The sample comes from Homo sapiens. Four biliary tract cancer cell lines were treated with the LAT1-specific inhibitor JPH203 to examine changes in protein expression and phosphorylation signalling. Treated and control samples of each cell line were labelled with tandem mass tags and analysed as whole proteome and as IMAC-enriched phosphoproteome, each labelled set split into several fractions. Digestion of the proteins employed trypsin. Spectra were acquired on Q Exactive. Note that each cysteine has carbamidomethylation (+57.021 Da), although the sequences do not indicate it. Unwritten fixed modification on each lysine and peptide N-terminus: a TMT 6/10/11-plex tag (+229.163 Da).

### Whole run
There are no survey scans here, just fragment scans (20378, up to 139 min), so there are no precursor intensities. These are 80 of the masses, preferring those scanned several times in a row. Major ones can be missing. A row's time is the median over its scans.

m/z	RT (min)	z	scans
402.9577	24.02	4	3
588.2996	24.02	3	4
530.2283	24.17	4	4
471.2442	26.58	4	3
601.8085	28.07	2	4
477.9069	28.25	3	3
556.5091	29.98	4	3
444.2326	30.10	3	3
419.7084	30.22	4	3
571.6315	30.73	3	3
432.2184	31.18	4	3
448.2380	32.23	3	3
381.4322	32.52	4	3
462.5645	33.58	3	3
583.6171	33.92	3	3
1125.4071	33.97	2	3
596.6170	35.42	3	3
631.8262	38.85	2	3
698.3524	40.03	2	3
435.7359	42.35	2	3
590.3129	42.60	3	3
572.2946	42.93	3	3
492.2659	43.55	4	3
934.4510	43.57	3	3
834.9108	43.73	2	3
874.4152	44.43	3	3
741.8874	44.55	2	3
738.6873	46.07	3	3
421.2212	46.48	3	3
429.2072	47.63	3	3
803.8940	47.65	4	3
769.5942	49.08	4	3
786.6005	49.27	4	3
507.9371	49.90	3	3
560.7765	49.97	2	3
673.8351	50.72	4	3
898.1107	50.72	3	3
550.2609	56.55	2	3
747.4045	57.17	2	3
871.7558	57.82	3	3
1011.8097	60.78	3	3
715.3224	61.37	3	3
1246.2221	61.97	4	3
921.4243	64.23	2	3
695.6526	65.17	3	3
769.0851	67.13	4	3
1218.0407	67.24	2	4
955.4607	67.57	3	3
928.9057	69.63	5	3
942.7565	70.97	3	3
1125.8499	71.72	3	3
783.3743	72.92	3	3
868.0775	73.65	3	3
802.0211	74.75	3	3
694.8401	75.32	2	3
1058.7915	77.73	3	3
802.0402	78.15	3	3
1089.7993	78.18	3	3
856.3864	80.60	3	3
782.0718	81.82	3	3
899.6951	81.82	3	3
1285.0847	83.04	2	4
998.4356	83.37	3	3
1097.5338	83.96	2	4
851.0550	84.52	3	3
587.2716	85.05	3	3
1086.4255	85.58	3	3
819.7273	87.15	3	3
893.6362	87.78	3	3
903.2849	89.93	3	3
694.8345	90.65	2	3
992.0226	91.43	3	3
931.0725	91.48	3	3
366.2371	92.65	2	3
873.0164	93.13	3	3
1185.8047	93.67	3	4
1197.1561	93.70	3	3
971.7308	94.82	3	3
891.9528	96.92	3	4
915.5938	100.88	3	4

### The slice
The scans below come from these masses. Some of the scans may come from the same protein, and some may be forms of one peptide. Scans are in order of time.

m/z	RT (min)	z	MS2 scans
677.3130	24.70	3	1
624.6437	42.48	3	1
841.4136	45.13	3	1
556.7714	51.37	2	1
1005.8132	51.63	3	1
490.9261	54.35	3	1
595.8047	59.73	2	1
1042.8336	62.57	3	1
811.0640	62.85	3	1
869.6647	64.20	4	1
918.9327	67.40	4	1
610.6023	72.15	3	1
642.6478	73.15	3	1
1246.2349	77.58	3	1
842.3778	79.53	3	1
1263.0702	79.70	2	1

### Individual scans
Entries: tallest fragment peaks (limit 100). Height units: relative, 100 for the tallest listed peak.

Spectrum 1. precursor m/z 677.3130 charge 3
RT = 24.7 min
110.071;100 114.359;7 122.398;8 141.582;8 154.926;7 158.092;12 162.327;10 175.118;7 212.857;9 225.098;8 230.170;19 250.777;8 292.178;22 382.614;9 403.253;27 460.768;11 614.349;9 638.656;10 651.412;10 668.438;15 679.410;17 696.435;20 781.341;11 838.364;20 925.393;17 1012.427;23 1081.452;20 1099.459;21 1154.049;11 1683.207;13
Annotation:
- y_1 +R, 175.118
- y_9, 781.341
- y_10 +G, 838.364
- y_11 +S, 925.393
- y_12 +S, 1012.427
- y_13 +S, 1099.459
- y_1-NH3, 158.092
- y_13-H2O, 1081.452
- b_4-H3PO4++, 292.178
- b_5-H3PO4, 696.435
- b_7-H3PO4++, 460.768
- internal HS, 225.098
- immonium H, 110.071
- intact tag, 230.170
Sequence: RGAS[+79.9663]LHSSSGGGSSGSSSR - 90%

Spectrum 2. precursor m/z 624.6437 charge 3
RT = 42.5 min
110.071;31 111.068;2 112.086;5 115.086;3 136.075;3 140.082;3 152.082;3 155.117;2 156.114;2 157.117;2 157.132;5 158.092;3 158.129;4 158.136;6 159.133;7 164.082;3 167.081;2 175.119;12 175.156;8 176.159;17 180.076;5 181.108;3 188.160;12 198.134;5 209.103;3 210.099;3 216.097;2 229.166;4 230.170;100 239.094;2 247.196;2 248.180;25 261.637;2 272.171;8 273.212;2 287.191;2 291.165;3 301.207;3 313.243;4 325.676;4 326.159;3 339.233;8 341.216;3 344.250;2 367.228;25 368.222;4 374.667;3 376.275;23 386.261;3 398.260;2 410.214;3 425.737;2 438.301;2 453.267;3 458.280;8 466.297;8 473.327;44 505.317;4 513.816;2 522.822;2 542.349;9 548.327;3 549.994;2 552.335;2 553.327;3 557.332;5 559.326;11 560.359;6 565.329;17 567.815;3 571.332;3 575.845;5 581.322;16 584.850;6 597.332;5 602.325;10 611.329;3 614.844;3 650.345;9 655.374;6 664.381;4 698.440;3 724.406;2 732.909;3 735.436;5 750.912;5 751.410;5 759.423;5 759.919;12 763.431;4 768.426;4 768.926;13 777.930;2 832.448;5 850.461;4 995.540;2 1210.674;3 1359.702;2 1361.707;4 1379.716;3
Annotation:
- y_1 +K, 376.275
- y_2 +P, 473.327
- b_1 +H, 367.228
- b_2 +V, 466.297
- b_3 +D, 581.322
- b_3++, 291.165
- b_4++ +S[+79.9663], 374.667
- y_3-H3PO4, 542.349
- y_7-H3PO4++, 513.816
- b_4-H3PO4, 650.345
- b_4-H3PO4++, 325.676
- b_5-H3PO4, 763.431
- b_6-H3PO4, 850.461
- b_6-H3PO4++, 425.737
- b_8-H3PO4++, 567.815
- a_1, 339.233
- a_2, 438.301
- a_3, 553.327
- immonium H, 110.071
- immonium R-NH3, 112.086
- intact tag, 230.170
Sequence: HVDS[+79.9663]LSQRS[+79.9663]PK - 98%

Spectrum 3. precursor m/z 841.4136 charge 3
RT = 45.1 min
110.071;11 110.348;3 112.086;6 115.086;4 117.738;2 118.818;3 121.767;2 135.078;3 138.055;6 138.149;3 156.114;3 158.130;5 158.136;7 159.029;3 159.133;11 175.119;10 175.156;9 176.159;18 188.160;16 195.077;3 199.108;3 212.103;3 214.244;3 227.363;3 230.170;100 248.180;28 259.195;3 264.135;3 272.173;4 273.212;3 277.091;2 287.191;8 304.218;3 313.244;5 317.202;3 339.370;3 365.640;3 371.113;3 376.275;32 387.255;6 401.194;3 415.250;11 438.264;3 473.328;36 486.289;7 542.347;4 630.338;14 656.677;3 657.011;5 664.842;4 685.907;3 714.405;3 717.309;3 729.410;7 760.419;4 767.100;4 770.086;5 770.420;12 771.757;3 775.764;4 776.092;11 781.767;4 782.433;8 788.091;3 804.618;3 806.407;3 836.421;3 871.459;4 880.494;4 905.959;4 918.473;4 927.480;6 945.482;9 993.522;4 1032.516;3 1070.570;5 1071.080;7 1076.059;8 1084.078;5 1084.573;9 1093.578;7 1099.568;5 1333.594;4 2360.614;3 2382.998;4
Annotation:
- y_1 +K, 376.275
- y_2 +P, 473.328
- b_1 +G, 287.191
- b_2 +Q, 415.250
- b_3 +A, 486.289
- b_5 +GS, 630.338
- b_6 +V, 729.410
- b_8 +SE, 945.482
- b_9 +S, 1032.516
- y_3-H3PO4, 542.347
- b_8-H2O, 927.480
- b_12-H3PO4++, 664.842
- a_1, 259.195
- a_2, 387.255
- immonium R-NH3, 112.086
- intact tag, 230.170
Sequence: GQAGSVSESARS[+79.9663]EGRIS[+79.9663]PK via the M+1 peak - 95%

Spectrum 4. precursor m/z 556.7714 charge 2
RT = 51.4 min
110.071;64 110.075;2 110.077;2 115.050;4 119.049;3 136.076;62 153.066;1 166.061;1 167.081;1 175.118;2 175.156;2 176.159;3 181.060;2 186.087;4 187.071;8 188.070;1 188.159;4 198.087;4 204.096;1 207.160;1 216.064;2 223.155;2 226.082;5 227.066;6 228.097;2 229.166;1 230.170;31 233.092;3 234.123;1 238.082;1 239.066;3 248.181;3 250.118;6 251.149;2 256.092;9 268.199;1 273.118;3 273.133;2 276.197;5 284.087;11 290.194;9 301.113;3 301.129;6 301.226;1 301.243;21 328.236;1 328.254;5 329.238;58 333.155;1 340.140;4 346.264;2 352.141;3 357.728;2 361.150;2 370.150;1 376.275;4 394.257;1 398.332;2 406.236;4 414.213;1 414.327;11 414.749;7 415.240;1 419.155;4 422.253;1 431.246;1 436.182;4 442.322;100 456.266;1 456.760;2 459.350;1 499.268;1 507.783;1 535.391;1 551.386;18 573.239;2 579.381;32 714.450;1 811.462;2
Annotation:
- y_2 +QG, 204.096
- b_1 +V, 329.238
- b_2 +L, 442.322
- b_3 +H, 579.381
- y_2-H2O, 186.087
- y_2-NH3, 187.071
- y_3-H3PO4, 273.118
- y_4-H3PO4, 436.182
- y_5-H3PO4, 573.239
- b_5-H3PO4, 811.462
- b_5-H3PO4++, 406.236
- a_1, 301.243
- a_2, 414.327
- a_3, 551.386
- parent-H3PO4++, 507.783
- internal LH-CO, 223.155
- internal LH, 251.149
- internal HY-CO, 273.133
- internal HY, 301.129
- internal LHY, 414.213
- immonium H, 110.071
- immonium Y, 136.076
- intact tag, 230.170
Sequence: VLHYS[+79.9663]QG - 99%

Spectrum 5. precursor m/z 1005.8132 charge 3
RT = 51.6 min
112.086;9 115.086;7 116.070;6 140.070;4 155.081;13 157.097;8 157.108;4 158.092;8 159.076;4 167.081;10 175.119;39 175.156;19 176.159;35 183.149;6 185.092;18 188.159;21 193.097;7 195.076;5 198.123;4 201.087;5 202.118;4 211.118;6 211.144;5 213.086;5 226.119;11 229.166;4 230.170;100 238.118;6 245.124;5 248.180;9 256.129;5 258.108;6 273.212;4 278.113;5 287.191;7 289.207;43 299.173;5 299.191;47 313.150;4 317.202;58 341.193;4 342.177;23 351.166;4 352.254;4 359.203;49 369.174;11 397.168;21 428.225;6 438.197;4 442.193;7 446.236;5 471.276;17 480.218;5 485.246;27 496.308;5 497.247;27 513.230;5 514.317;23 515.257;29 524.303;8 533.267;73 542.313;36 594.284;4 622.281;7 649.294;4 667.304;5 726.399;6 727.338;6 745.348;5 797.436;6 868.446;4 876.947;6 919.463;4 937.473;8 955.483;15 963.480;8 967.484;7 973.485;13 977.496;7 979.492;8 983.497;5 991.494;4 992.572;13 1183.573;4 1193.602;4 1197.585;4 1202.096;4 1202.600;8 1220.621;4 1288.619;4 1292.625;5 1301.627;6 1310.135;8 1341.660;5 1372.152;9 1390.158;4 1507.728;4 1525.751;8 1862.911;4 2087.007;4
Annotation:
- y_1 +R, 175.119
- y_3 +PS, 359.203
- y_4 +S, 446.236
- y_5 +S, 533.267
- y_7 +PD, 745.348
- y_9 +PL, 955.483
- y_13, 1341.660
- b_1 +S, 317.202
- b_3 +PG, 471.276
- b_4 +A, 542.313
- b_6 +PS, 726.399
- b_7 +A, 797.436
- b_9 +GE, 983.497
- b_11 +AE, 1183.573
- y_1-H2O, 157.108
- y_1-NH3, 158.092
- y_2-NH3, 245.124
- y_3-H2O, 341.193
- y_3-NH3, 342.177
- y_4-H2O, 428.225
- y_5-H2O, 515.257
- y_7-H2O, 727.338
- y_9-H2O, 937.473
- y_15-H3PO4, 1507.728
- b_4-H2O, 524.303
- a_1, 289.207
- a_4, 514.317
- internal PGA, 226.119
- internal APS-H2O, 238.118
- internal APS, 256.129
- internal AGE, 258.108
- internal GAPS, 313.150
- internal PSAGE, 442.193
- internal PSAGEA, 513.230
- immonium R-NH3, 112.086
- intact tag, 230.170
Sequence: SPGAPSAGEAEARPS[+79.9663]PSTTPLPDSSPSR - 75% / SPGAPSAGEAEARPSPSTT[+79.9663]PLPDSSPSR - 20%
The doubt is over which residue is modified.

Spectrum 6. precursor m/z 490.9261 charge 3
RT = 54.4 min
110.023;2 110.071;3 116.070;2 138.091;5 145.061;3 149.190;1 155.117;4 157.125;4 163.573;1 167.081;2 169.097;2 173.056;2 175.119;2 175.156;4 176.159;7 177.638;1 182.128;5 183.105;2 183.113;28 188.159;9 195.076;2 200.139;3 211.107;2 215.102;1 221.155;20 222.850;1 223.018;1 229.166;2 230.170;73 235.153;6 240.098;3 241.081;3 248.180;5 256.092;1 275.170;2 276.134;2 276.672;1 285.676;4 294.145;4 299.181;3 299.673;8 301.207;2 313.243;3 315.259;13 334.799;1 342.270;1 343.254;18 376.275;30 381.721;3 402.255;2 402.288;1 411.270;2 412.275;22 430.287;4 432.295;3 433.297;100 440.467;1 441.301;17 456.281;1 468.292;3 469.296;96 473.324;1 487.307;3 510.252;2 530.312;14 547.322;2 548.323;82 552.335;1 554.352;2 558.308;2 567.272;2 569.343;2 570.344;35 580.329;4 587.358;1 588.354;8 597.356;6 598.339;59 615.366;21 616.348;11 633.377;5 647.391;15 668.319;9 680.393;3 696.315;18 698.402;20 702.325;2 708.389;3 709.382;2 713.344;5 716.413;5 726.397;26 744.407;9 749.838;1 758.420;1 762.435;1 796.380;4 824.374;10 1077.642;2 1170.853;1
Annotation:
- y_1 +K, 376.275
- y_2 +G, 433.297
- y_3 +D, 548.323
- y_4 +V, 647.391
- b_1 +L, 343.254
- b_2 +S[+79.9663], 510.252
- b_3 +G, 567.272
- b_4 +E, 696.315
- b_5 +Q, 824.374
- y_3-H2O, 530.312
- y_5-NH3, 758.420
- b_2-H3PO4, 412.275
- b_3-H3PO4, 469.296
- b_4-H3PO4, 598.339
- b_5-H3PO4, 726.397
- a_1, 315.259
- a_4, 668.319
- a_5, 796.380
- internal DG-CO, 145.061
- internal DG, 173.056
- internal VD, 215.102
- intact tag, 230.170
Sequence: LS[+79.9663]GEQVDGK - 99%

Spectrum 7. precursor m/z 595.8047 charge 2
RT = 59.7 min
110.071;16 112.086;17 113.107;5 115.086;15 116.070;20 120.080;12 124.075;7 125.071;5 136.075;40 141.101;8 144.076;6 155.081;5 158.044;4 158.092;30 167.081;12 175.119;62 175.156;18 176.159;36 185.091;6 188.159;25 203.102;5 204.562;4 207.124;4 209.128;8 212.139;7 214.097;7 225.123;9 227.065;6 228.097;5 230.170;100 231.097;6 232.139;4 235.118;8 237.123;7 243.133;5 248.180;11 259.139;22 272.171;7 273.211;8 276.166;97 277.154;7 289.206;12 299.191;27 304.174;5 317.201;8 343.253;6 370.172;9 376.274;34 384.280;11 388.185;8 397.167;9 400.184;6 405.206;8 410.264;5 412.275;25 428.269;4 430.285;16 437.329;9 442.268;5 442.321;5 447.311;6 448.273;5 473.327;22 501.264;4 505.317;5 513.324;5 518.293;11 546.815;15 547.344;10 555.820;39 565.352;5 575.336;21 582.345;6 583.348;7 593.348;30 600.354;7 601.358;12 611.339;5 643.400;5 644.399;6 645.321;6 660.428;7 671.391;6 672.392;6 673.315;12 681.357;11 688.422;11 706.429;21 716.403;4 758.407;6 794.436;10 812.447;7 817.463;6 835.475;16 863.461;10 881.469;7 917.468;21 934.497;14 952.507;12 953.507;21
Annotation:
- y_1 +R, 175.119
- y_2 +T, 276.166
- y_3 +E, 405.206
- y_4 +L, 518.293
- y_5 +Y, 681.357
- y_6 +L, 794.436
- b_1 +S[+79.9663], 397.167
- b_3 +LY, 673.315
- y_1-NH3, 158.092
- y_2-NH3, 259.139
- y_3-NH3, 388.185
- y_4-NH3, 501.264
- b_2-H3PO4, 412.275
- b_3-H3PO4, 575.336
- b_4-H3PO4, 688.422
- b_5-H3PO4, 817.463
- a_3, 645.321
- parent-H3PO4++, 546.815
- immonium R-NH3, 112.086
- immonium Y, 136.075
- intact tag, 230.170
Sequence: S[+79.9663]LYLETR - 99%

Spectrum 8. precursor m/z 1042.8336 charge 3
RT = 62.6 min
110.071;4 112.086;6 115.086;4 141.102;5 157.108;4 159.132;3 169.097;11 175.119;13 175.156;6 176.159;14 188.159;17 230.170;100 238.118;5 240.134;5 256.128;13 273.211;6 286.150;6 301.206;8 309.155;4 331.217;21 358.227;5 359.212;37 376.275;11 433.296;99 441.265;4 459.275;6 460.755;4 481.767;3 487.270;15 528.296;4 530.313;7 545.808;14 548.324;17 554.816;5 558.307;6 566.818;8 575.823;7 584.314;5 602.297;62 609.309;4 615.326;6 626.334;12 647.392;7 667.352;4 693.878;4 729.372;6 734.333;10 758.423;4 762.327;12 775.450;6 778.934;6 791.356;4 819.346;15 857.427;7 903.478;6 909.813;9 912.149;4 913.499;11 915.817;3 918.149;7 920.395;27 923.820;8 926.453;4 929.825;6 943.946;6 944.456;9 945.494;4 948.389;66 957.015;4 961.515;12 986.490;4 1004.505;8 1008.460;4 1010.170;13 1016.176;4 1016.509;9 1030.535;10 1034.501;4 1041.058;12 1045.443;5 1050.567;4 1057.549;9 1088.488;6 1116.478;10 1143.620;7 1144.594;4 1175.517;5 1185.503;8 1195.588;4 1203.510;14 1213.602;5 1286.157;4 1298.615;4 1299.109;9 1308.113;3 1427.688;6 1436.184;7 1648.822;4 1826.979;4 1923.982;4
Relative to scan 6, the neutral mass is about 1655.72 Da heavier. Shared peaks include scan 6's y_1, y_2, y_3 and y_4.
Annotation:
- y_1 +K, 376.275
- y_2 +G, 433.296
- y_3 +D, 548.324
- y_4 +V, 647.392
- y_5 +Q, 775.450
- y_7 +GE, 961.515
- y_16, 1923.982
- b_1 +E, 359.212
- b_2 +Q, 487.270
- b_3 +D, 602.297
- b_4 +C, 762.327
- b_5 +G, 819.346
- b_6 +E, 948.389
- b_7 +P, 1045.443
- b_8 +A, 1116.478
- b_9 +S, 1203.510
- y_3-H2O, 530.313
- y_5-NH3, 758.423
- y_8-H3PO4, 1030.535
- y_9-H3PO4, 1143.620
- y_11-H3PO4++, 693.878
- y_16-H3PO4++, 913.499
- y_17-H3PO4++, 957.015
- y_19-H3PO4++, 1041.058
- b_9-H2O, 1185.503
- b_18-H3PO4++, 1034.501
- b_23-H3PO4++, 1298.615
- a_1, 331.217
- a_2, 459.275
- a_4, 734.333
- a_5, 791.356
- a_6, 920.395
- a_8, 1088.488
- a_9, 1175.517
- parent-H3PO4+++, 1010.170
- internal PA-CO, 141.102
- internal PA, 169.097
- internal PAS-H2O, 238.118
- internal PAA, 240.134
- internal PAS, 256.128
- immonium R-NH3, 112.086
- intact tag, 230.170
- b_23-H3PO4++ isotope, 1299.109
Sequence: EQDCGEPASPAASISRLS[+79.9663]GEQVDGK - 90% / EQDCGEPASPAASIS[+79.9663]RLSGEQVDGK - 5%
The doubt is over which residue is modified.

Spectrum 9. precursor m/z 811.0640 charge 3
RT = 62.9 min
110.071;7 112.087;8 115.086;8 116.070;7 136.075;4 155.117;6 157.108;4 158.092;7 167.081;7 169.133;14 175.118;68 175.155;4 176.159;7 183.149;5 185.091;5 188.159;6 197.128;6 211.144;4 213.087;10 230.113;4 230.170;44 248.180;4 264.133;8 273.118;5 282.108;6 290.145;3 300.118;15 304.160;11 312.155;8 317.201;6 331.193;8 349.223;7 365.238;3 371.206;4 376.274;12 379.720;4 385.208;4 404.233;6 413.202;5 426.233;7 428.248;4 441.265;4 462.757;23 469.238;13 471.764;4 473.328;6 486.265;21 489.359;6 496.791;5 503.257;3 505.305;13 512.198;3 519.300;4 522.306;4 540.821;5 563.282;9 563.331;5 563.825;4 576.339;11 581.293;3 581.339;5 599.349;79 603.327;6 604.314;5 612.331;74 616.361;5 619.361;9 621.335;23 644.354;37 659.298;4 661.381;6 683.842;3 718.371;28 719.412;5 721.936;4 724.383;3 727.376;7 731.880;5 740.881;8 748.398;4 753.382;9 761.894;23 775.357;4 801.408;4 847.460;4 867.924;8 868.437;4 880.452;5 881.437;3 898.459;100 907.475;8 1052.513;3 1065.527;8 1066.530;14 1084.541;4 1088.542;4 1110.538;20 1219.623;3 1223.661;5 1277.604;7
Annotation:
- y_1 +R, 175.118
- y_2 +D, 290.145
- y_4 +PV, 486.265
- y_5 +L, 599.349
- y_7 +SD, 801.408
- y_8 +P, 898.459
- y_10 +PD, 1110.538
- b_1 +S, 317.201
- b_2 +S, 404.233
- b_4 +TR, 661.381
- b_4++, 331.193
- b_5++ +P, 379.720
- b_6++ +P, 428.248
- y_1-H2O, 157.108
- y_1-NH3, 158.092
- y_2-NH3, 273.118
- y_3-H2O, 371.206
- y_4-NH3, 469.238
- y_5-H2O, 581.339
- y_8-H2O, 880.452
- y_8-NH3, 881.437
- b_4-NH3, 644.354
- b_7-H3PO4++, 462.757
- b_8-H3PO4++, 519.300
- b_10-H3PO4, 1223.661
- b_10-H3PO4++, 612.331
- b_12-H3PO4++, 718.371
- b_15-H3PO4++, 867.924
- internal PS-H2O, 167.081
- internal PV-CO, 169.133
- internal LP-CO, 183.149
- internal PS, 185.091
- internal PV, 197.128
- internal LP, 211.144
- internal DP, 213.087
- internal DPS-H2O, 282.108
- internal DPS, 300.118
- internal PVD, 312.155
- internal PSDL, 413.202
- internal PDPSD, 512.198
- immonium R-NH3, 112.087
- intact tag, 230.170
Sequence: SSTRPPS[+79.9663]IADPDPSDLPVDR - 99%

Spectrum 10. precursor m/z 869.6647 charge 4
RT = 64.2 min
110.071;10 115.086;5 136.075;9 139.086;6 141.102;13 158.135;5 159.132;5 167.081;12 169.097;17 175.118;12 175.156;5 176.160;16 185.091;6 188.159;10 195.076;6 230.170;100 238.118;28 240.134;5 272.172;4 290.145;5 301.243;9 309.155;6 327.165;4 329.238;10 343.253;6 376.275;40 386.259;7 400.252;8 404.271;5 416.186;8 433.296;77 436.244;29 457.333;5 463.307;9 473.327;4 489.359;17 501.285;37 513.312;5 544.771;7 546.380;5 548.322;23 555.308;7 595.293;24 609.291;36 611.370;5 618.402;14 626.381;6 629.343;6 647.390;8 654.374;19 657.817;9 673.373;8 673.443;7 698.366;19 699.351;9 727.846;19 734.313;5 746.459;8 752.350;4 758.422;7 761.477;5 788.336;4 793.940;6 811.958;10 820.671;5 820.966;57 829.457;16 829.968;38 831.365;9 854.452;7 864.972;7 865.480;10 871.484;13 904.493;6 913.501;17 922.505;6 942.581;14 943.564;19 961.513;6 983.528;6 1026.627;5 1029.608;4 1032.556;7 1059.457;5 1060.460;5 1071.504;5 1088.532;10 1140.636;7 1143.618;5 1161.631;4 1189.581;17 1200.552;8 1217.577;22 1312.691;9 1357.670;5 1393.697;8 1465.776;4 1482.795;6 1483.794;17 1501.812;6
Annotation:
- y_1 +K, 376.275
- y_2 +G, 433.296
- y_3 +D, 548.322
- y_4 +V, 647.390
- y_6 +EQ, 904.493
- y_7 +G, 961.513
- y_9 +LS, 1161.631
- b_1 +L, 343.253
- b_5, 871.484
- b_5++, 436.244
- b_7 +CG, 1088.532
- b_7++, 544.771
- b_8 +E, 1217.577
- b_8++, 609.291
- b_9++ +P, 657.817
- y_5-NH3, 758.422
- y_9-H2O, 1143.618
- y_13-H3PO4++, 793.940
- y_14-H3PO4++, 829.457
- y_15-H3PO4++, 864.972
- y_16-H3PO4++, 913.501
- b_3-NH3, 611.370
- b_5-NH3, 854.452
- b_7-NH3, 1071.504
- b_8-NH3, 1200.552
- b_11-H3PO4++, 727.846
- a_8, 1189.581
- internal PAA, 240.134
- internal PAAS, 327.165
- intact tag, 230.170
- y_15-H3PO4++ isotope, 865.480
Sequence: LREQDCGEPAS[+79.9663]PAASIS[+79.9663]RLSGEQVDGK - 35% / LREQDCGEPAS[+79.9663]PAASISRLS[+79.9663]GEQVDGK - 35% / LREQDCGEPAS[+79.9663]PAAS[+79.9663]ISRLSGEQVDGK - 30%
The doubt is over which residue is modified.

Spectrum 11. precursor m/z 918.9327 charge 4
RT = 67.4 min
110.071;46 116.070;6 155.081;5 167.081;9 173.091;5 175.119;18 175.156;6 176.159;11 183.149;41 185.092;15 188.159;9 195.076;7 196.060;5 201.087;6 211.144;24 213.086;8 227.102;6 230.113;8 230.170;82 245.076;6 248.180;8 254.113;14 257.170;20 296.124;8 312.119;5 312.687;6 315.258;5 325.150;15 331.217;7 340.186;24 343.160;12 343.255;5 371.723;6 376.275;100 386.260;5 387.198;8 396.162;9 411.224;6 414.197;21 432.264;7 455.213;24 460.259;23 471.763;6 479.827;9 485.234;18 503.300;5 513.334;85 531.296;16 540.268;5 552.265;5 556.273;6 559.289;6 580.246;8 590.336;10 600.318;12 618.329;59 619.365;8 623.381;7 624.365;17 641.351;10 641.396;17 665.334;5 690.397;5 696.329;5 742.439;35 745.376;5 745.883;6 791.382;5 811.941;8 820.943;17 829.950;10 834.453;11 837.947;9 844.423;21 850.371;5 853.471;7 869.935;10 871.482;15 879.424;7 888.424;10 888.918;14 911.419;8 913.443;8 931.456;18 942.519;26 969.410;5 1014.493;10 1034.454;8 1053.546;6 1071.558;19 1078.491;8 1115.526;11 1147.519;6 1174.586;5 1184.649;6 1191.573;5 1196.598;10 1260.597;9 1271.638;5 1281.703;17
Annotation:
- y_1 +K, 376.275
- y_2 +H, 513.334
- y_2++, 257.170
- y_3 +Q, 641.396
- y_4 +T, 742.439
- y_4++, 371.723
- y_5 +E, 871.482
- y_6 +A, 942.519
- y_6++, 471.763
- y_7 +E, 1071.558
- y_8 +L, 1184.649
- y_9 +P, 1281.703
- y_9++, 641.351
- y_16+++, 665.334
- b_1 +T, 331.217
- b_2 +E, 460.259
- b_3 +A, 531.296
- b_4 +S, 618.329
- b_6 +PE, 844.423
- b_7 +S, 931.456
- b_8 +M[+15.9949], 1078.491
- b_9 +L, 1191.573
- b_16++, 969.410
- y_3-H2O, 623.381
- y_3-NH3, 624.365
- y_3-NH3++, 312.687
- y_5-H2O, 853.471
- y_7-H2O, 1053.546
- b_4-H2O, 600.318
- b_7-H2O, 913.443
- b_8-CH4SO, 1014.493
- b_10-H3PO4, 1260.597
- b_20-H3PO4++, 1147.519
- a_2, 432.264
- a_3, 503.300
- a_4, 590.336
- internal SP-H2O, 167.081
- internal EA-CO, 173.091
- internal PI-CO, 183.149
- internal SP, 185.092
- internal EA, 201.087
- internal PI, 211.144
- internal DP, 213.086
- internal PE, 227.102
- internal TQ, 230.113
- internal ED, 245.076
- internal PIE, 340.186
- internal HGSN, 396.162
- internal PLEA, 411.224
- internal PIED, 455.213
- internal PLEAE, 540.268
- internal PIEDP, 552.265
- internal PSHGSN, 580.246
- immonium H, 110.071
- intact tag, 230.170
Sequence: TEASPESM[+15.9949]LS[+79.9663]PSHGSNPIEDPLEAETQHK - 75% / TEASPESM[+15.9949]LSPS[+79.9663]HGSNPIEDPLEAETQHK - 15% / TEASPESM[+15.9949]LSPSHGS[+79.9663]NPIEDPLEAETQHK - 5%
The doubt is over which residue is modified.

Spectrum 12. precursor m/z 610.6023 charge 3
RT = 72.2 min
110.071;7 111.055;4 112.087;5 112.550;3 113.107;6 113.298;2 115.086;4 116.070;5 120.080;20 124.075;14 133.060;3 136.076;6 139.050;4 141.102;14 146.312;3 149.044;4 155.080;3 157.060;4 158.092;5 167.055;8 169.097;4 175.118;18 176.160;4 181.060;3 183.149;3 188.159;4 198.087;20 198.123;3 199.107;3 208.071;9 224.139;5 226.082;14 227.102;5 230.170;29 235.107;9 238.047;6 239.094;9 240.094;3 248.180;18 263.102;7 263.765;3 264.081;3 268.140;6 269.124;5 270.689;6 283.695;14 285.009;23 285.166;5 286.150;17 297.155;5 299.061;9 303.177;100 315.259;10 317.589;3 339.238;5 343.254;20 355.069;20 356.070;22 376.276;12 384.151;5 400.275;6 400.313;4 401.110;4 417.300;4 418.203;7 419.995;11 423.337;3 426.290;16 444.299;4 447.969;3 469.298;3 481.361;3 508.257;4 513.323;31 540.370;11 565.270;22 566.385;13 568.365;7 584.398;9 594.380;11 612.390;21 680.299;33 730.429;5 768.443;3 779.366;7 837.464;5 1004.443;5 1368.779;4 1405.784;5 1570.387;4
Annotation:
- y_1 +R, 175.118
- y_2 +Q, 303.177
- y_3 +D, 418.203
- y_4 +F, 565.270
- y_5 +D, 680.299
- y_6 +V, 779.366
- b_1 +L, 343.254
- b_2 +T, 444.299
- y_1-NH3, 158.092
- y_2-H2O, 285.166
- y_2-NH3, 286.150
- b_2-H2O, 426.290
- b_3-H3PO4, 513.323
- b_4-H3PO4, 612.390
- a_1, 315.259
- immonium R-NH3, 112.087
- immonium F, 120.080
- intact tag, 230.170
Sequence: LTS[+79.9663]VSS[+79.9663]SVDFDQR - 30% / LTS[+79.9663]VSSS[+79.9663]VDFDQR - 25% / LTS[+79.9663]VS[+79.9663]SSVDFDQR - 15% / LTSVS[+79.9663]S[+79.9663]SVDFDQR - 10% / something else - 20%
The doubt is over which residue is modified.

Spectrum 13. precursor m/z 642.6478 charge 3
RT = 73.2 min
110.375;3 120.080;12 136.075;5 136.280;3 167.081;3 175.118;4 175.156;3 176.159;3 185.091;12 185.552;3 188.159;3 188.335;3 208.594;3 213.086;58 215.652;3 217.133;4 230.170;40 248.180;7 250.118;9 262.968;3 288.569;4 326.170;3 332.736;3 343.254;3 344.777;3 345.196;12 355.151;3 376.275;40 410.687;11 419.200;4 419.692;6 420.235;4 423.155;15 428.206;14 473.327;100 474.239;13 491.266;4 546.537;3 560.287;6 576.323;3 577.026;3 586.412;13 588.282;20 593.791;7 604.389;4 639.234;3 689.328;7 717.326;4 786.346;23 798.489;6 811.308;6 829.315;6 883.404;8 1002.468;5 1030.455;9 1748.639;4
Annotation:
- y_1 +K, 376.275
- y_2 +P, 473.327
- y_3 +I, 586.412
- y_5 +PD, 798.489
- b_1 +D, 345.196
- b_2 +E, 474.239
- b_3 +N, 588.282
- b_4 +E, 717.326
- b_5-H3PO4, 786.346
- b_6-H3PO4, 883.404
- a_3, 560.287
- a_4, 689.328
- internal PD-CO, 185.091
- internal PD, 213.086
- internal PDI, 326.170
- immonium F, 120.080
- intact tag, 230.170
Sequence: DENES[+79.9663]PFPDIPK - 99%

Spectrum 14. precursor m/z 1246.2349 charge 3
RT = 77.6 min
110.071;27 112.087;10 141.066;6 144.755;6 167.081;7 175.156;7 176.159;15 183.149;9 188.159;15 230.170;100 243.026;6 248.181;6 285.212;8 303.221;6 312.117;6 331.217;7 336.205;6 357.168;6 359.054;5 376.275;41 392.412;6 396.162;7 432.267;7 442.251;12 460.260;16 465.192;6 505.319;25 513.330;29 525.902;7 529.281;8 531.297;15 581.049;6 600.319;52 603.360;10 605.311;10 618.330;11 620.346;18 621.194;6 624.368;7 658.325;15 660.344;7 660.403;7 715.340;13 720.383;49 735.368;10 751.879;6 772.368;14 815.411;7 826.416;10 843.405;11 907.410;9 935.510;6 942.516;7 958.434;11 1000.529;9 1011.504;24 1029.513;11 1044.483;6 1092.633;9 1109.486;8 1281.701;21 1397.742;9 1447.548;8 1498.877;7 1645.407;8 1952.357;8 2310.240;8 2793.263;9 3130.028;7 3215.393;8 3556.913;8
Annotation:
- y_1 +K, 376.275
- y_2 +H, 513.330
- y_6, 942.516
- y_9 +PLE, 1281.701
- b_1 +T, 331.217
- b_2 +E, 460.260
- b_3 +A, 531.297
- y_3-NH3, 624.368
- b_2-H2O, 442.251
- b_4-H3PO4, 600.319
- b_6-H3PO4, 826.416
- b_8-H3PO4, 1044.483
- a_1, 303.221
- a_2, 432.267
- internal HGSN, 396.162
- immonium H, 110.071
- intact tag, 230.170
Sequence: TEAS[+79.9663]PESMLS[+79.9663]PSHGSNPIEDPLEAETQHK - 35% / TEASPES[+79.9663]MLS[+79.9663]PSHGSNPIEDPLEAETQHK - 20% / TEAS[+79.9663]PESMLSPS[+79.9663]HGSNPIEDPLEAETQHK - 10% / TEAS[+79.9663]PESMLSPSHGS[+79.9663]NPIEDPLEAETQHK - 10% / something else - 25%
The doubt is over which residue is modified.

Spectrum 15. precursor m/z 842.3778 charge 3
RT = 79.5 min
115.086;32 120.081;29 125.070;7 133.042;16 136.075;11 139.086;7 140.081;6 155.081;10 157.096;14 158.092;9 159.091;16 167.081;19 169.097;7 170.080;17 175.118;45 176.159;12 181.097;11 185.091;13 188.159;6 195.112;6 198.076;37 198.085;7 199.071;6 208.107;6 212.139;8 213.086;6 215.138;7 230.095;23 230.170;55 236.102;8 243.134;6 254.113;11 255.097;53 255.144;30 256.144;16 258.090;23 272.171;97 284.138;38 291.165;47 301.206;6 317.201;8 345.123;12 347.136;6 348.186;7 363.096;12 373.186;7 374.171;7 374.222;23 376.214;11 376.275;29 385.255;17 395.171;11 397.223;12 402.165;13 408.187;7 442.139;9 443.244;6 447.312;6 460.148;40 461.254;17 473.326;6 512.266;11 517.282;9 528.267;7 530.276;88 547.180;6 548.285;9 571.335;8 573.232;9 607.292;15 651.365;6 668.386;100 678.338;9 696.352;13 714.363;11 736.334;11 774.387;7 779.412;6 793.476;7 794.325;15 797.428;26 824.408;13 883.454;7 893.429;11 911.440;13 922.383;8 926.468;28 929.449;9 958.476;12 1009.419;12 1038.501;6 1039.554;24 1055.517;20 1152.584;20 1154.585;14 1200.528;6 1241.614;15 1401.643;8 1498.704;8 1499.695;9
Annotation:
- y_1 +R, 175.118
- y_2 +P, 272.171
- y_3 +L, 385.255
- y_4 +W, 571.335
- y_5 +P, 668.386
- y_6 +E, 797.428
- y_7 +E, 926.468
- y_8 +L, 1039.554
- y_9 +D, 1154.585
- y_10 +S, 1241.614
- y_11 +C, 1401.643
- y_12 +P, 1498.704
- b_1 +S, 317.201
- b_2 +G, 374.222
- b_3 +S, 461.254
- y_1-NH3, 158.092
- y_2-NH3, 255.144
- y_5-NH3, 651.365
- y_6-H2O, 779.412
- b_3-H2O, 443.244
- b_4-H3PO4, 530.276
- b_6-H3PO4, 714.363
- b_6-H2O, 794.325
- b_7-H2O, 922.383
- b_8-H3PO4, 929.449
- b_8-H2O, 1009.419
- internal SPC, 345.123
- internal CSD, 363.096
- internal PWL, 397.223
- internal PCSD, 460.148
- internal PCSDL, 573.232
- immonium C(cam), 133.042
- immonium W, 159.091
- intact tag, 230.170
- y_12 isotope, 1499.695
Sequence: SGSS[+79.9663]PSQSPCSDLEEPWLPR - 75% / SGSSPS[+79.9663]QSPCSDLEEPWLPR - 20%
The doubt is over which residue is modified.

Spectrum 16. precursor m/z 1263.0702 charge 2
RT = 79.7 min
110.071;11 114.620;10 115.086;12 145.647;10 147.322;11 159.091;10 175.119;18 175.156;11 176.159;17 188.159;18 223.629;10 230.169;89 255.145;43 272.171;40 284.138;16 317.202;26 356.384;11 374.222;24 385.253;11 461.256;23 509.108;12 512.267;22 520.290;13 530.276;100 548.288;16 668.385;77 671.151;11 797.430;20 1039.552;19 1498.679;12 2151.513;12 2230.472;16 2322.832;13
Annotation:
- y_1 +R, 175.119
- y_2 +P, 272.171
- y_3 +L, 385.253
- y_5 +PW, 668.385
- y_6 +E, 797.430
- y_8 +LE, 1039.552
- y_12, 1498.679
- b_1 +S, 317.202
- b_2 +G, 374.222
- b_3 +S, 461.256
- b_4 +S, 548.288
- y_2-NH3, 255.145
- b_4-H2O, 530.276
- a_4, 520.290
- internal PW, 284.138
- immonium W, 159.091
- intact tag, 230.169
Sequence: SGSSPSQS[+79.9663]PCSDLEEPWLPR - 65% / SGSSPS[+79.9663]QSPCSDLEEPWLPR - 25%
The doubt is over which residue is modified.

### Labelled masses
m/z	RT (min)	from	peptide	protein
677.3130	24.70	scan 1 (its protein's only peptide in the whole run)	RGAS[+79.9663]LHSSSGGGSSGSSSR	TMCC2 (rests on one peptide)
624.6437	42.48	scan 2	HVDS[+79.9663]LSQRS[+79.9663]PK	SEPTIN9
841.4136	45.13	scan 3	GQAGSVSESARS[+79.9663]EGRIS[+79.9663]PK via the M+1 peak	FZD6
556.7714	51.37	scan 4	VLHYS[+79.9663]QG	PARP4
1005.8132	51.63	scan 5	SPGAPSAGEAEARPS[+79.9663]PSTTPLPDSSPSR (site uncertain)	NHSL1
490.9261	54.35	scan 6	LS[+79.9663]GEQVDGK	FZD6
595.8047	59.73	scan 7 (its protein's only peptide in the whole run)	S[+79.9663]LYLETR	SENP1 (rests on one peptide)
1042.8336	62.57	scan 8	EQDCGEPASPAASISRLS[+79.9663]GEQVDGK (site uncertain)	FZD6
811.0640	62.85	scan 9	SSTRPPS[+79.9663]IADPDPSDLPVDR	WBP1L
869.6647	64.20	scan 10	LREQDCGEPAS[+79.9663]PAASIS[+79.9663]RLSGEQVDGK (site uncertain)	FZD6
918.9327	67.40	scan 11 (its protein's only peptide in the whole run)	TEASPESM[+15.9949]LS[+79.9663]PSHGSNPIEDPLEAETQHK (site uncertain)	BRD8 (or a close relative) (rests on one peptide)
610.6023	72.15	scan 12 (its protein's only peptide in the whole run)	LTS[+79.9663]VSS[+79.9663]SVDFDQR (site uncertain)	TMEM63B (rests on one peptide)
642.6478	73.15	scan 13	DENES[+79.9663]PFPDIPK	PARP4
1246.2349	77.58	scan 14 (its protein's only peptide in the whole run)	TEAS[+79.9663]PESMLS[+79.9663]PSHGSNPIEDPLEAETQHK (only a guess)	BRD8 (or a close relative), if the peptide is right (rests on one peptide)
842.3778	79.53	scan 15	SGSS[+79.9663]PSQSPCSDLEEPWLPR (site uncertain)	NHSL1
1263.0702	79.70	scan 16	SGSSPSQS[+79.9663]PCSDLEEPWLPR (site uncertain)	NHSL1

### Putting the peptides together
- Scans 3, 6, 8 and 10: 4 peptides of Frizzled-6 (FZD6, O60353). These scans cover residues 610-655 of its 706 residues.
- Scans 4 and 13: 2 peptides of Protein mono-ADP-ribosyltransferase PARP4 (PARP4, Q9UKK3). These scans cover residues 1182-1193 and 1718-1724 of its 1724 residues.
- Scans 5, 15 and 16: 2 peptides of NHS-like protein 1 (NHSL1, Q5SYE7). These scans cover residues 720-739 and 1167-1194 of its 1610 residues.